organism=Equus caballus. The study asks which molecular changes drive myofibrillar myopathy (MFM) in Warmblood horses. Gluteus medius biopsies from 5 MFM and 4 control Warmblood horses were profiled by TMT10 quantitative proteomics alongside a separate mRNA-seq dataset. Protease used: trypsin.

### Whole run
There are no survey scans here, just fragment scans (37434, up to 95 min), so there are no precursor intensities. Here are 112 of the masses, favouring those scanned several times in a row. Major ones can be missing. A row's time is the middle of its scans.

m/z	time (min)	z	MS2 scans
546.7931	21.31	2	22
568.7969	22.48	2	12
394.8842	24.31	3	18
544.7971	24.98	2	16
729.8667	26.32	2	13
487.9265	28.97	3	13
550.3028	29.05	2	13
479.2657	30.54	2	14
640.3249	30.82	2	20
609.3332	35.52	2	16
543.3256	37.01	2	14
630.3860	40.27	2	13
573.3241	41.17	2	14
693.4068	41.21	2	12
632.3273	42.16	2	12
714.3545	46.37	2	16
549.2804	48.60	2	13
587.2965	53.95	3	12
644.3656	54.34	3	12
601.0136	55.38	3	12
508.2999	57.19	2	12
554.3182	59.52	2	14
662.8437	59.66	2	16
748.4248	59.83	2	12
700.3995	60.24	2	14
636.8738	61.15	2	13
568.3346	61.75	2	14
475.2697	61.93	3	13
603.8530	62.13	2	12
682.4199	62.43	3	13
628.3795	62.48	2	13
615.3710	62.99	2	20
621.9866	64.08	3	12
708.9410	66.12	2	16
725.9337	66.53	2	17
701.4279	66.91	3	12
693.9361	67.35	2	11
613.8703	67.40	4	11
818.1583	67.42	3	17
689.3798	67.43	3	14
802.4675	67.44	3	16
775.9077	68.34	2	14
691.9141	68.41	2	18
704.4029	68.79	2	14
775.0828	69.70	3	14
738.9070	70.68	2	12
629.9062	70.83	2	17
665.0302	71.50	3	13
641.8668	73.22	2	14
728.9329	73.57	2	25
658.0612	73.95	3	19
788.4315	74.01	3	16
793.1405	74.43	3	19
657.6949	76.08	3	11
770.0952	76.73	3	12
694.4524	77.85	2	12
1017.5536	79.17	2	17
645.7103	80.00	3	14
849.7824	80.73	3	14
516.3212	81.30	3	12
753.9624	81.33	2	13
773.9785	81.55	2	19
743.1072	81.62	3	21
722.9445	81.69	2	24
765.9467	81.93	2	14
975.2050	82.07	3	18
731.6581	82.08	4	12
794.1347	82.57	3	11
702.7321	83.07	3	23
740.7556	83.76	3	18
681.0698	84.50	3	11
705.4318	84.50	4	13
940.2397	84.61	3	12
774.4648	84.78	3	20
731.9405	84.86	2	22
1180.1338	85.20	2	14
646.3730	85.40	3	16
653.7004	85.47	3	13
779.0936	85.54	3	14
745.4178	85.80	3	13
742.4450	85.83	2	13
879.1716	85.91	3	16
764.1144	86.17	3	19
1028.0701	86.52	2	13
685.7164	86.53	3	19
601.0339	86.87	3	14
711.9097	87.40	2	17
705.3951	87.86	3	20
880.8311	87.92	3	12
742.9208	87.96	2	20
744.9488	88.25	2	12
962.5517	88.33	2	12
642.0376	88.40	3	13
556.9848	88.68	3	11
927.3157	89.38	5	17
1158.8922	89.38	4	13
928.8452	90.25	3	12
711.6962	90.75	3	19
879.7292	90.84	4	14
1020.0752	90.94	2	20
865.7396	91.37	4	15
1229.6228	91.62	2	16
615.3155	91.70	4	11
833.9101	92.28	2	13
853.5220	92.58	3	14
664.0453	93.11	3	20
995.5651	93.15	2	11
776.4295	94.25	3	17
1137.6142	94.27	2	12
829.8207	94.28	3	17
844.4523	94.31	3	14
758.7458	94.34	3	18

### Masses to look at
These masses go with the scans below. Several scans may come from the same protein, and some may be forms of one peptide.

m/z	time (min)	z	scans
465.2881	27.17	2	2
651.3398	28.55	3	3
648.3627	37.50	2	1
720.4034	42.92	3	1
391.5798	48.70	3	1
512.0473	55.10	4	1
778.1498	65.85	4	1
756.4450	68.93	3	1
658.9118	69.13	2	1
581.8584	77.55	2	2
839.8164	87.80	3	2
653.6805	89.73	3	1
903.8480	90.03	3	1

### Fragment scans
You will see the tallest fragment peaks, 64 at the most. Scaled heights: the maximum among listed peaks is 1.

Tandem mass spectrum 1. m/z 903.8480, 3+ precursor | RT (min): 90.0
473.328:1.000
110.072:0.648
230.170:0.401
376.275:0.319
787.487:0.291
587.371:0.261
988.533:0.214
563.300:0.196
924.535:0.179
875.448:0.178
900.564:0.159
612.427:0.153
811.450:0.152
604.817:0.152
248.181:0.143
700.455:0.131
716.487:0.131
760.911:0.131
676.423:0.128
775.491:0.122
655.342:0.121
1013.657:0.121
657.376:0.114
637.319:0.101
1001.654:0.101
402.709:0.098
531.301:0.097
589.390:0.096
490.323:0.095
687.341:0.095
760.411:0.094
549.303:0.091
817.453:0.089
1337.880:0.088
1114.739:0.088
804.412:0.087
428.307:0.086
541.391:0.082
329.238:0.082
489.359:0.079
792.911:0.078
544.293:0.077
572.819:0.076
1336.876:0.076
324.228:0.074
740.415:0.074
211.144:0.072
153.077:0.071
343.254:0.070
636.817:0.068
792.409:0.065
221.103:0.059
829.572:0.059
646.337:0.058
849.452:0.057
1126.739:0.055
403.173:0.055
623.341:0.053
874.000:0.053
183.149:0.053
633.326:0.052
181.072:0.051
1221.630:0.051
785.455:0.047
Peptide call: (+229.16)-ENALM(+15.99)ALHM(+15.99)TPLLLLSLNPK(+229.16)
ID confidence: 99%
Ion assignments: imm. H = 110.072 | PL-CO internal = 183.149 | PL internal = 211.144 | whole tag = 230.170 | PLL internal = 324.228 | y1 = 376.275 | y2 = 473.328 | b3 = 544.293 | b8 2+ = 563.300 | y3 = 587.371 | b9 2+ = 636.817 | b9 2+ isotope = 637.319 | b4 = 657.376 | b10 2+ = 687.341 | y4 = 700.455 | b5-CH4SO = 740.415 | y5 = 787.487 | b12 2+ = 792.409 | b12 2+ isotope = 792.911 | b5 = 804.412 | b6-CH4SO = 811.450 | b6 = 875.448 | y6 = 900.564 | b7-CH4SO = 924.535 | b7 = 988.533 | y7 = 1013.657 | y8 = 1126.739 | y10 = 1336.876 | y10 isotope = 1337.880

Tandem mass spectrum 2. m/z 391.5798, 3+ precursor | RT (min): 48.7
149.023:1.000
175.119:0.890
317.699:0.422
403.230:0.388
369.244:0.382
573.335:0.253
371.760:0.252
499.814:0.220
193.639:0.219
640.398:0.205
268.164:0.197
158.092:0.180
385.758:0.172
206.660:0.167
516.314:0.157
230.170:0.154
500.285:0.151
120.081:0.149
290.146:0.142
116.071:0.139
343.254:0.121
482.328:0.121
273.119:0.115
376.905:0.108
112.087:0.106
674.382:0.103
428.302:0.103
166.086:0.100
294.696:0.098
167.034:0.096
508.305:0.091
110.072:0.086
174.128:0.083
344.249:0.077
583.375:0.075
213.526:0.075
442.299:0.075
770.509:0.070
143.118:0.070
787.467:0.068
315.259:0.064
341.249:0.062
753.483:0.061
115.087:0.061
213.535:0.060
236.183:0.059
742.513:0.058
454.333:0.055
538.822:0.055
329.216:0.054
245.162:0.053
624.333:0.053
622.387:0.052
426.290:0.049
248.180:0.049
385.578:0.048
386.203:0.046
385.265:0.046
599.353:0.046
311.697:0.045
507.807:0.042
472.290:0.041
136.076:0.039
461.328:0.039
Peptide call: (+229.16)-RLTGLLDR
ID confidence: 99%
Ion assignments: imm. R-NH3 = 112.087 | y1-NH3 = 158.092 | y1 = 175.119 | b1 2+ = 193.639 | whole tag = 230.170 | y2-NH3 = 273.119 | y2 = 290.146 | b4 2+ = 329.216 | precursor-H2O 3+ = 385.578 | b5 2+ = 385.758 | y3-NH3 = 386.203 | y3 = 403.230 | b6 2+ = 442.299 | b2-NH3 = 482.328 | b7 2+ = 499.814 | y4 = 516.314 | y5 = 573.335 | b3-NH3 = 583.375 | b4-NH3 = 640.398 | y6 = 674.382 | a5 = 742.513 | b5-NH3 = 753.483 | b5 = 770.509 | y7 = 787.467

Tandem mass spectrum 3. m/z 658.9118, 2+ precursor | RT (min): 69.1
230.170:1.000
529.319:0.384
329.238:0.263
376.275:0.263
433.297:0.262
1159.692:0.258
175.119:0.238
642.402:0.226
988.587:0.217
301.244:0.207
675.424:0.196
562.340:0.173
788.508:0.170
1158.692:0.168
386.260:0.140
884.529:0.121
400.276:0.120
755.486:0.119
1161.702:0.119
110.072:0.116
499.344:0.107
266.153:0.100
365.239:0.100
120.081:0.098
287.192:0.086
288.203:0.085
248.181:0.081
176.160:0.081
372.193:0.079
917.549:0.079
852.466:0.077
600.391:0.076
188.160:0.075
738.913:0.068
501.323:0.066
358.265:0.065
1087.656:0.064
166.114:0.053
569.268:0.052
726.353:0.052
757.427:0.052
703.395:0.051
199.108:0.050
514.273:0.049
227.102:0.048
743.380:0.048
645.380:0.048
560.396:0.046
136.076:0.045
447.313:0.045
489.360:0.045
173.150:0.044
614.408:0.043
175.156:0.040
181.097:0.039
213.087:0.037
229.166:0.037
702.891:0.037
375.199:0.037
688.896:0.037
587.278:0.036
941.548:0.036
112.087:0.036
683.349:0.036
Peptide call: (+229.16)-GELLDAIK(+229.16)
ID confidence: 90%
Next best: (+229.16)-GLELDAIK(+229.16) (10%)
The peaks leave doubt about the order of one residue pair.
Ion assignments for the leading candidate: whole tag = 230.170 | b1 = 287.192 | y1-H2O = 358.265 | y1 = 376.275 | y2 = 489.360 | a3 = 501.323 | b3 = 529.319 | y3 = 560.396 | a4 = 614.408 | b4 = 642.402 | y4 = 675.424 | b5 = 757.427 | y5 = 788.508 | b7 = 941.548

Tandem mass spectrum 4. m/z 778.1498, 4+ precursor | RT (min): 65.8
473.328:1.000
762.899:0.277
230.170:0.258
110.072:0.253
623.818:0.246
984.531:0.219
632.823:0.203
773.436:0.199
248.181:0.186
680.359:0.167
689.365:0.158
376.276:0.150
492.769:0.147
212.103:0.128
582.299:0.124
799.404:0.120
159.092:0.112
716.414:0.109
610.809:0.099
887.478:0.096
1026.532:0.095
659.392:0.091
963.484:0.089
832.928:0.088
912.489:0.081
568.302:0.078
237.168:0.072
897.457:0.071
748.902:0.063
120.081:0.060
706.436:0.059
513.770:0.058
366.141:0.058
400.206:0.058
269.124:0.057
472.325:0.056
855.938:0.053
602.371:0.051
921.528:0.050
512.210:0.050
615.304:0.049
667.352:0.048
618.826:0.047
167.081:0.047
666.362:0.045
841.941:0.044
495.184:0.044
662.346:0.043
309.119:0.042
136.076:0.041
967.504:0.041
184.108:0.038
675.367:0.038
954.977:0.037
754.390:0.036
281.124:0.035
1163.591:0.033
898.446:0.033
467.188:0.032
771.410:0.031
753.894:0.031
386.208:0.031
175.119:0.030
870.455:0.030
Peptide call: (+229.16)-FNGGGHINHTIFWTNLSPNGGGEPK(+229.16)
ID confidence: 99%
Ion assignments: imm. H = 110.072 | imm. F = 120.081 | imm. W = 159.092 | PN-CO internal = 184.108 | PN internal = 212.103 | whole tag = 230.170 | y2 2+ = 237.168 | PNG internal = 269.124 | y1 = 376.276 | b6 2+ = 400.206 | y2 = 473.328 | y8 2+ = 492.769 | PNGGGE internal = 512.210 | b8 2+ = 513.770 | b9 2+ = 582.299 | y3 = 602.371 | b10-H2O 2+ = 623.818 | b10 2+ = 632.823 | y4 = 659.392 | b5 = 662.346 | b16 3+ = 680.359 | b11 2+ = 689.365 | y5 = 716.414 | b12-H2O 2+ = 753.894 | b12-NH3 2+ = 754.390 | b12 2+ = 762.899 | a6 = 771.410 | y6 = 773.436 | b6 = 799.404 | b13 2+ = 855.938 | y7-NH3 = 870.455 | y7 = 887.478 | b14-H2O 2+ = 897.457 | b7 = 912.489 | b15-NH3 2+ = 954.977 | b15 2+ = 963.484 | y8-NH3 = 967.504 | y8 = 984.531 | b8 = 1026.532 | b9 = 1163.591

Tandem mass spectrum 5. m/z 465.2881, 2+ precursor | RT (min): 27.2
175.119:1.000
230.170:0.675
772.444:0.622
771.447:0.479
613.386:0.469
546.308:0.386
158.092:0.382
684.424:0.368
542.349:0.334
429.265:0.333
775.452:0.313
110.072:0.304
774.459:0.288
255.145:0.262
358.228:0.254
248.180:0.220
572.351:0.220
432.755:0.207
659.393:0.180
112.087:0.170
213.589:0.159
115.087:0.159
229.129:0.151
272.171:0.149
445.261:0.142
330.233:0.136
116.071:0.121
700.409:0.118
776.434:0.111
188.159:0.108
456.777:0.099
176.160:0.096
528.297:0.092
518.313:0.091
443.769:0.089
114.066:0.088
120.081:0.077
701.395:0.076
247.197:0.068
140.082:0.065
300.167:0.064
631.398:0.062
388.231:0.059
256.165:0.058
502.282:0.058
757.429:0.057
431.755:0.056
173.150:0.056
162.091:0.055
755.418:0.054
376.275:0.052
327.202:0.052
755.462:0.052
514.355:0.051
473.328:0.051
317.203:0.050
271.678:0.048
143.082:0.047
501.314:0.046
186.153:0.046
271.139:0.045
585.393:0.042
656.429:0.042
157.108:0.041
Peptide call: (+229.16)-QALAAAR
ID confidence: 99%
Ion assignments: imm. R-NH3 = 112.087 | y1-H2O = 157.108 | y1-NH3 = 158.092 | y1 = 175.119 | y2-NH3 = 229.129 | whole tag = 230.170 | ALA internal = 256.165 | y3-NH3 = 300.167 | ALAA internal = 327.202 | a1 = 330.233 | b1 = 358.228 | y4 = 388.231 | b2 = 429.265 | precursor-NH3 2+ = 456.777 | y5 = 501.314 | a3 = 514.355 | b3 = 542.349 | y6 = 572.351 | a4 = 585.393 | b4 = 613.386 | a5 = 656.429 | b5 = 684.424 | b6 = 755.462

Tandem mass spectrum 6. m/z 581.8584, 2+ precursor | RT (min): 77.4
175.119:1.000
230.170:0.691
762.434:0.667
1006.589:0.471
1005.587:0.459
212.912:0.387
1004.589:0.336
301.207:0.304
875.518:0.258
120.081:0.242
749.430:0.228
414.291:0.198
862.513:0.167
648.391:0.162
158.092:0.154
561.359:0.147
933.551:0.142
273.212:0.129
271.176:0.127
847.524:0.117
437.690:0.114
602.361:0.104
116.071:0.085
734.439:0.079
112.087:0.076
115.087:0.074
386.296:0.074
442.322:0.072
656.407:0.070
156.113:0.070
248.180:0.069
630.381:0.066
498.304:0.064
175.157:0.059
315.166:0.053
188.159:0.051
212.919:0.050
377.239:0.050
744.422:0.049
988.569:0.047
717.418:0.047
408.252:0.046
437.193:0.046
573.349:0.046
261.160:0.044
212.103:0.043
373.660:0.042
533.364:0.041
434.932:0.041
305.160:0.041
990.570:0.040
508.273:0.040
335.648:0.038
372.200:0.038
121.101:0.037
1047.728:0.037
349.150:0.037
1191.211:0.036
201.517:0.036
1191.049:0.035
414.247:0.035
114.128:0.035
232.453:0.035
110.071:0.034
Peptide call: (+229.16)-ALFSNLLR
ID confidence: 99%
Ion assignments: imm. R-NH3 = 112.087 | imm. F = 120.081 | y1-NH3 = 158.092 | y1 = 175.119 | whole tag = 230.170 | LF internal = 261.160 | y2-NH3 = 271.176 | a1 = 273.212 | b1 = 301.207 | SNL internal = 315.166 | FSN internal = 349.150 | a2 = 386.296 | b2 = 414.291 | y4-NH3 = 498.304 | a3 = 533.364 | b3 = 561.359 | precursor-NH3 2+ = 573.349 | y5 = 602.361 | b4-H2O = 630.381 | b4 = 648.391 | a5 = 734.439 | b5-H2O = 744.422 | y6 = 749.430 | b5 = 762.434 | a6 = 847.524 | y7 = 862.513 | b6 = 875.518

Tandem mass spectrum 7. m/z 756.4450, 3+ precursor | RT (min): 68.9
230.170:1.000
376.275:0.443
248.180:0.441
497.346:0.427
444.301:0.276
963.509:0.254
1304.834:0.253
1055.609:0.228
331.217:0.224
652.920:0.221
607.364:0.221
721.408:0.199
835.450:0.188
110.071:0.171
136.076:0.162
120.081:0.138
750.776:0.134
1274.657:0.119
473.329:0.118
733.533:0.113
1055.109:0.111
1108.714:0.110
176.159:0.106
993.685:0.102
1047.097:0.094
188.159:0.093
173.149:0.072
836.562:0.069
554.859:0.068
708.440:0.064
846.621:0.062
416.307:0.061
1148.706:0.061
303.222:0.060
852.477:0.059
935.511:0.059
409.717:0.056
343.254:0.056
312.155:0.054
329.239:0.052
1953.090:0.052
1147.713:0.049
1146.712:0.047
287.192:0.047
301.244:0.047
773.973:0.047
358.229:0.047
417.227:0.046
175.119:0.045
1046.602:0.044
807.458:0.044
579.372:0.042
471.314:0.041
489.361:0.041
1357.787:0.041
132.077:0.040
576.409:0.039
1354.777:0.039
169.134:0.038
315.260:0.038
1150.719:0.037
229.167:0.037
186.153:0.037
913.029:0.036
Peptide call: (+229.16)-TLYNNQPVDFLK(+229.16)K(+229.16)
ID confidence: 99%
Ion assignments: imm. F = 120.081 | imm. Y = 136.076 | whole tag = 230.170 | a1 = 303.222 | PVD internal = 312.155 | b1 = 331.217 | y1 = 376.275 | a2 = 416.307 | b2 = 444.301 | y4 2+ = 497.346 | y5 2+ = 554.859 | a3 = 579.372 | b3 = 607.364 | y7 2+ = 652.920 | y8-NH3 2+ = 708.440 | b4 = 721.408 | y2 = 733.533 | precursor-NH3 3+ = 750.776 | y9 2+ = 773.973 | a5 = 807.458 | b5 = 835.450 | y3 = 846.621 | a6 = 935.511 | b6 = 963.509 | y4 = 993.685 | y5 = 1108.714 | b9 = 1274.657 | y7 = 1304.834

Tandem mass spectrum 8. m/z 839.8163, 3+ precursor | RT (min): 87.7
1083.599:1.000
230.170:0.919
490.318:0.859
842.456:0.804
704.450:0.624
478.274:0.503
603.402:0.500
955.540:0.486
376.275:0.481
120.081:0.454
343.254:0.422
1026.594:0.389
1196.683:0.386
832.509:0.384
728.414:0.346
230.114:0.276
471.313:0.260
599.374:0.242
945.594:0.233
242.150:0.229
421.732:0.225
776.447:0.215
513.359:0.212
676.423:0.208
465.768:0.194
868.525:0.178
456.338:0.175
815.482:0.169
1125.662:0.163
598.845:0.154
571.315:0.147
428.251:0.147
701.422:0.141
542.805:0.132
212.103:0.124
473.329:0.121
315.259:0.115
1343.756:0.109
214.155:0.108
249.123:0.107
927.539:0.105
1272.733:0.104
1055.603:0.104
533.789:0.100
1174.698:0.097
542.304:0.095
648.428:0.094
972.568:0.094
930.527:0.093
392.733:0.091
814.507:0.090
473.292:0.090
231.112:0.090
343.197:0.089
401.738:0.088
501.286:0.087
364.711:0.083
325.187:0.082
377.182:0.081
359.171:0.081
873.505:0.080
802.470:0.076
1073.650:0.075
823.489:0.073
Peptide call: (+229.16)-LQQENLQIFTQLQTLNK(+229.16)
ID confidence: 99%
Ion assignments: imm. F = 120.081 | TQ-H2O internal = 212.103 | LQ-CO internal = 214.155 | TQ internal = 230.114 | whole tag = 230.170 | FT-H2O internal = 231.112 | LQ internal = 242.150 | FT internal = 249.123 | a1 = 315.259 | TQL-H2O internal = 325.187 | TQL internal = 343.197 | b1 = 343.254 | FTQ-H2O internal = 359.171 | y1 = 376.275 | FTQ internal = 377.182 | b2 = 471.313 | y2 = 490.318 | b3 = 599.374 | y3 = 603.402 | y4 = 704.450 | b4 = 728.414 | y5-NH3 = 815.482 | y5 = 832.509 | b5 = 842.456 | a6 = 927.539 | y6 = 945.594 | b6 = 955.540 | a7 = 1055.603 | y7 = 1073.650 | b7 = 1083.599 | y8 = 1174.698 | b8 = 1196.683 | b9 = 1343.756

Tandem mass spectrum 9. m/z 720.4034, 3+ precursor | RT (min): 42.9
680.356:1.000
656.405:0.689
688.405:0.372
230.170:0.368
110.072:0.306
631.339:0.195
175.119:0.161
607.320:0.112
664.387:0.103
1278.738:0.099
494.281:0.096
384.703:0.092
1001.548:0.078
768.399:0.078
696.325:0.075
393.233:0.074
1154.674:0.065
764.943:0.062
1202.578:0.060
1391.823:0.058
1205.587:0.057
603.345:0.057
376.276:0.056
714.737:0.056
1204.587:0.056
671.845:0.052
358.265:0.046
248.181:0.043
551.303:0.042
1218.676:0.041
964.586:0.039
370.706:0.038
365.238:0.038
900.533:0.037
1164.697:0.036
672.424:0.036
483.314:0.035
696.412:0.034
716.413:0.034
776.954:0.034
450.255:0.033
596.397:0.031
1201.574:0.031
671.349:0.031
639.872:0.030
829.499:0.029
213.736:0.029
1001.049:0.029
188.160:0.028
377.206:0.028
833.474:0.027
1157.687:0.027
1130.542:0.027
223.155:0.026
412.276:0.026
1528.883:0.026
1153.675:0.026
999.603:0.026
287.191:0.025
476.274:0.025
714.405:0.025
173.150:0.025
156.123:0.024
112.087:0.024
Peptide call: (+229.16)-YTHHINSIK(+229.16)PSFTR
ID confidence: 99%
Ion assignments: imm. H = 110.072 | imm. R-NH3 = 112.087 | y1 = 175.119 | whole tag = 230.170 | a1 = 365.238 | b4 2+ = 384.703 | b1 = 393.233 | b2-H2O = 476.274 | b2 = 494.281 | a3 = 603.345 | y5 = 607.320 | b3 = 631.339 | y9 2+ = 639.872 | NSIK(+229.16) internal = 672.424 | y10 2+ = 696.412 | precursor-H2O 3+ = 714.405 | precursor-NH3 3+ = 714.737 | y11 2+ = 764.943 | b4 = 768.399 | b9 2+ = 776.954 | y12 2+ = 833.474 | y6 = 964.586 | y8 = 1164.697 | y9 = 1278.738 | y10 = 1391.823 | y11 = 1528.883

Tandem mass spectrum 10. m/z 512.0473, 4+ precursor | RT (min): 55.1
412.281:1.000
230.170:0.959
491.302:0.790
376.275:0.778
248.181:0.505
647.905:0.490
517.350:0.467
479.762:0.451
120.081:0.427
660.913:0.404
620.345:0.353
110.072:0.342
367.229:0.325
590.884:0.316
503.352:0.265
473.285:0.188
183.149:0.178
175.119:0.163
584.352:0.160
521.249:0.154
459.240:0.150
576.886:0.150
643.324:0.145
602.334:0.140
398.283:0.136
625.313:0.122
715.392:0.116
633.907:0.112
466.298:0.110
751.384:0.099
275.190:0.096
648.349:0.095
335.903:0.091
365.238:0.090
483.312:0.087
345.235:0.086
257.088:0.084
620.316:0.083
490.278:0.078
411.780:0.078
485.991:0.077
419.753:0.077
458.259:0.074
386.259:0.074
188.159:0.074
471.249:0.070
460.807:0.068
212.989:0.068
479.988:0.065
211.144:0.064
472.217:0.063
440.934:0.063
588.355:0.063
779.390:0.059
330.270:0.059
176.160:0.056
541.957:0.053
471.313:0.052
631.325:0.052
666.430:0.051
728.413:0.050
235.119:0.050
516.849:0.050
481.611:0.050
Peptide call: (+229.16)-HVK(+229.16)PLFNMEDK(+229.16)
ID confidence: 99%
Ion assignments: imm. H = 110.072 | imm. F = 120.081 | PL-CO internal = 183.149 | PL internal = 211.144 | whole tag = 230.170 | b3 3+ = 275.190 | b5 3+ = 345.235 | b1 = 367.229 | y1 = 376.275 | b3 2+ = 412.281 | b4 2+ = 460.807 | b2 = 466.298 | y2-H2O = 473.285 | y2 = 491.302 | b5 2+ = 517.350 | b6 2+ = 590.884 | y3-H2O = 602.334 | y3 = 620.345 | b7 2+ = 647.905 | y4 = 751.384

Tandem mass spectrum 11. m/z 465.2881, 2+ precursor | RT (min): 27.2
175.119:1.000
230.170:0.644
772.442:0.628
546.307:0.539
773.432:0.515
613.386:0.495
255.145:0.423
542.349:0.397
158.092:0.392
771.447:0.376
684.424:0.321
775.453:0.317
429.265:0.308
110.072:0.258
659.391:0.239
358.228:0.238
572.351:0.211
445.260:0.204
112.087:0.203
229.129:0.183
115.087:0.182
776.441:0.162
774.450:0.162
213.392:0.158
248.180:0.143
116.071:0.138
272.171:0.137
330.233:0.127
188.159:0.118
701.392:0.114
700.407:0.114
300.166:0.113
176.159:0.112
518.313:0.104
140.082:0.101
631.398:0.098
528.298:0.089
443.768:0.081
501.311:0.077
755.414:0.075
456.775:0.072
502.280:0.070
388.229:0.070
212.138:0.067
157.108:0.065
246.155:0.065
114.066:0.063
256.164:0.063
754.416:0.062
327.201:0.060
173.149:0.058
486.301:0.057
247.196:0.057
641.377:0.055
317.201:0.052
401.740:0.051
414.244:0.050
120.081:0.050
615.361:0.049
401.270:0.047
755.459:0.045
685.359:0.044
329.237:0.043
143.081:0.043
Same precursor as scan 5 and at about the same time. Recurring here: scan 5's b3, b4, b5, b6, y1, y4, y5 and y6.
Peptide call: (+229.16)-QALAAAR
ID confidence: 99%
Ion assignments: imm. R-NH3 = 112.087 | y1-H2O = 157.108 | y1-NH3 = 158.092 | y1 = 175.119 | y2-NH3 = 229.129 | whole tag = 230.170 | y2 = 246.155 | ALA internal = 256.164 | y3-NH3 = 300.166 | ALAA internal = 327.201 | a1 = 330.233 | b1 = 358.228 | y4 = 388.229 | a2 = 401.270 | b2 = 429.265 | precursor-NH3 2+ = 456.775 | y5 = 501.311 | b3 = 542.349 | y6 = 572.351 | b4 = 613.386 | b5 = 684.424 | b6 = 755.459

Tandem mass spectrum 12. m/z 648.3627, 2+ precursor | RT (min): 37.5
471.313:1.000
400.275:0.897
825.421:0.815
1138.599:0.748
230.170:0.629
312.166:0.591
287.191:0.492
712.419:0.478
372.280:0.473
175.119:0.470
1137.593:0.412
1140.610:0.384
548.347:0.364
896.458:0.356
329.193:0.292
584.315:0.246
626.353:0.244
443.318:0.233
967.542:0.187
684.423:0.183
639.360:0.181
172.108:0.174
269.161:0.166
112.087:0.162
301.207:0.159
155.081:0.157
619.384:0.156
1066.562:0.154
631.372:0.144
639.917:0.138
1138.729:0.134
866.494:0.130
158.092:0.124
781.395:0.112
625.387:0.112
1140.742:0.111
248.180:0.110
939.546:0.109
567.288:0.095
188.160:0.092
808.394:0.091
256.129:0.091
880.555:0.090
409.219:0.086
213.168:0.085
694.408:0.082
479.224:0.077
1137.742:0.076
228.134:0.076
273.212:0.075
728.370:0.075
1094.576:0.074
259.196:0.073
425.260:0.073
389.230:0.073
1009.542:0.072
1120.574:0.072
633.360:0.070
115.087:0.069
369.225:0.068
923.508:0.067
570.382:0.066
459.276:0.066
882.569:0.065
Peptide call: (+229.16)-GLAPGSPGTPGR
ID confidence: 99%
Ion assignments: imm. R-NH3 = 112.087 | PG internal = 155.081 | y1-NH3 = 158.092 | y1 = 175.119 | whole tag = 230.170 | PGT internal = 256.129 | a1 = 259.196 | b1 = 287.191 | y3-NH3 = 312.166 | y3 = 329.193 | a2 = 372.280 | b2 = 400.275 | a3 = 443.318 | b3 = 471.313 | y6-NH3 = 567.288 | y6 = 584.315 | b5 = 625.387 | precursor-H2O 2+ = 639.360 | a6 = 684.423 | b6-H2O = 694.408 | b6 = 712.419 | y8 = 728.370 | y9-NH3 = 808.394 | y9 = 825.421 | b8 = 866.494 | y10 = 896.458 | a9 = 939.546 | b9 = 967.542 | y11 = 1009.542

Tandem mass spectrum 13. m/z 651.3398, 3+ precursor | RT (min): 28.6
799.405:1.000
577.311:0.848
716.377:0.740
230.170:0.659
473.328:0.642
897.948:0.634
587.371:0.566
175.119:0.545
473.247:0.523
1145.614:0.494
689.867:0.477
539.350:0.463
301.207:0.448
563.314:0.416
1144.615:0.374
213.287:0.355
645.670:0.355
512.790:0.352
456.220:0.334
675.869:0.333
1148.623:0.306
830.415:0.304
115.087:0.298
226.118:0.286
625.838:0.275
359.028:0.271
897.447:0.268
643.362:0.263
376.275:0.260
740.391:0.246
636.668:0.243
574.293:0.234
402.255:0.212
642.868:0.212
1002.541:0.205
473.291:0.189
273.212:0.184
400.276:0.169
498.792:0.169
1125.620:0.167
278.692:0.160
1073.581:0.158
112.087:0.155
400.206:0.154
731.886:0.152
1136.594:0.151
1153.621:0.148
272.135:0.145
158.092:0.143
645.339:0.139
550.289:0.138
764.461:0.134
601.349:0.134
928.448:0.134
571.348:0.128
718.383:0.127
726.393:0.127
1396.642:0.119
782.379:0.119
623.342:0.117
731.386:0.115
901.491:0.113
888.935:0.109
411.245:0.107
Peptide call: (+229.16)-AVRPQGGEEPQTPSNR
ID confidence: 99%
Ion assignments: imm. R-NH3 = 112.087 | y1-NH3 = 158.092 | y1 = 175.119 | PQ internal = 226.118 | whole tag = 230.170 | y2-NH3 = 272.135 | a1 = 273.212 | b3 2+ = 278.692 | b1 = 301.207 | y7 2+ = 400.206 | b2 = 400.276 | b6-NH3 2+ = 411.245 | y4-NH3 = 456.220 | y4 = 473.247 | b8 2+ = 512.790 | b3-NH3 = 539.350 | y5 = 574.293 | b9 2+ = 577.311 | b10 2+ = 625.838 | precursor-H2O 3+ = 645.339 | precursor-NH3 3+ = 645.670 | b11 2+ = 689.867 | b12-H2O 2+ = 731.386 | b12-H2O 2+ isotope = 731.886 | b12 2+ = 740.391 | b5-NH3 = 764.461 | y7-NH3 = 782.379 | y7 = 799.405 | y8 = 928.448 | a9 = 1125.620 | b9-NH3 = 1136.594 | b9 = 1153.621 | y13 = 1396.642
Likely also present: (+229.16)-ATAQDNPK(+229.16) (2+, m/z 651.87): y1 = 376.275 | b2 = 402.255 | b3 = 473.291 | y2 = 473.328 | y3 = 587.371 | b4 = 601.349 | b5 = 716.377 | b6 = 830.415 | y6 = 901.491 | y7 = 1002.541

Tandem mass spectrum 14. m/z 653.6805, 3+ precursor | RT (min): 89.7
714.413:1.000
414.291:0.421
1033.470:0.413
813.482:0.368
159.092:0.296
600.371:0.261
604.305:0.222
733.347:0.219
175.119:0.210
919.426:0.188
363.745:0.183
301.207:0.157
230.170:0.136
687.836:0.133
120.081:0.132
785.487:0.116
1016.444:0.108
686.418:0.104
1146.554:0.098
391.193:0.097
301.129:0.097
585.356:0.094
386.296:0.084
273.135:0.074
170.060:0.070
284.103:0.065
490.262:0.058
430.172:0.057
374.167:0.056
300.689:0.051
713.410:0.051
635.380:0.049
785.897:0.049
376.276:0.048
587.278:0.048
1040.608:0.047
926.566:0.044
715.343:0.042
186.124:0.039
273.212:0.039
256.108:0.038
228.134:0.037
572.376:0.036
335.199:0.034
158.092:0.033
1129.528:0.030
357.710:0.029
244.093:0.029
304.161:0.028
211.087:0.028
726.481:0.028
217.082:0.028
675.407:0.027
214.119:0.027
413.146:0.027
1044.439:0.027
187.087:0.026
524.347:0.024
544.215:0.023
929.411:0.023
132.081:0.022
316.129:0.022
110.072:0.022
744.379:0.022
Peptide call: (+229.16)-AIWNVINWENVSER
ID confidence: 99%
Ion assignments: y1-NH3 = 158.092 | imm. W = 159.092 | y1 = 175.119 | NV-CO internal = 186.124 | NV internal = 214.119 | SE internal = 217.082 | IN internal = 228.134 | whole tag = 230.170 | EN internal = 244.093 | WN-CO internal = 273.135 | a1 = 273.212 | WN internal = 301.129 | b1 = 301.207 | y2 = 304.161 | WE internal = 316.129 | y3-NH3 = 374.167 | a2 = 386.296 | y3 = 391.193 | b2 = 414.291 | NWE internal = 430.172 | y4 = 490.262 | NWEN internal = 544.215 | a3 = 572.376 | y5-NH3 = 587.278 | b3 = 600.371 | y5 = 604.305 | a4 = 686.418 | b4 = 714.413 | y6-H2O = 715.343 | y6 = 733.347 | a5 = 785.487 | b5 = 813.482 | y7 = 919.426 | b6 = 926.566 | y8-NH3 = 1016.444 | y8 = 1033.470 | b7 = 1040.608 | y9-NH3 = 1129.528 | y9 = 1146.554

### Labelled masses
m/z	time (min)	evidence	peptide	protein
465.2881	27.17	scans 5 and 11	(+229.16)-QALAAAR	ZNF592
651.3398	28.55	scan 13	(+229.16)-AVRPQGGEEPQTPSNR	ZNF592
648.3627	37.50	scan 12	(+229.16)-GLAPGSPGTPGR	ZNF592
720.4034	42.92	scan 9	(+229.16)-YTHHINSIK(+229.16)PSFTR	MT-ND4
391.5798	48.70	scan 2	(+229.16)-RLTGLLDR	ZNF592
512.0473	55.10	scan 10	(+229.16)-HVK(+229.16)PLFNMEDK(+229.16)	BLMH
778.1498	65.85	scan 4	(+229.16)-FNGGGHINHTIFWTNLSPNGGGEPK(+229.16)	SOD2
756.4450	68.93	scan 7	(+229.16)-TLYNNQPVDFLK(+229.16)K(+229.16)	BLMH
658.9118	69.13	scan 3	(+229.16)-GELLDAIK(+229.16)	a variant or close relative of SOD2
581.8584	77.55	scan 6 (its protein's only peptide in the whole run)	(+229.16)-ALFSNLLR	ABCB8 (rests on one peptide)
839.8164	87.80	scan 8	(+229.16)-LQQENLQIFTQLQTLNK(+229.16)	NEK9
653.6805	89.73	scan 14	(+229.16)-AIWNVINWENVSER	SOD2
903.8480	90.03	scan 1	(+229.16)-ENALM(+15.99)ALHM(+15.99)TPLLLLSLNPK(+229.16)	MT-ND4

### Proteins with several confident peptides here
- Scans 1 and 9: 2 peptides of NADH-ubiquinone oxidoreductase chain 4 (MT-ND4, P48655). These scans cover residues 419-452 of its 459 residues.
- Scans 2, 5, 11, 12 and 13: 4 peptides of Alpha-protein kinase 3 (ZNF592, A0A3Q2H1S7). These scans cover residues 547-562, 1141-1148, 1155-1161 and 1300-1311 of its 1806 residues.
- Scans 3, 4 and 14: 3 peptides of Superoxide dismutase [Mn], mitochondrial (SOD2, Q9XS41) or of its close relatives.
- Scans 7 and 10: 2 peptides of Bleomycin hydrolase (BLMH, A0A9L0SFE8). These scans cover residues 404-414 and 445-457 of its 615 residues.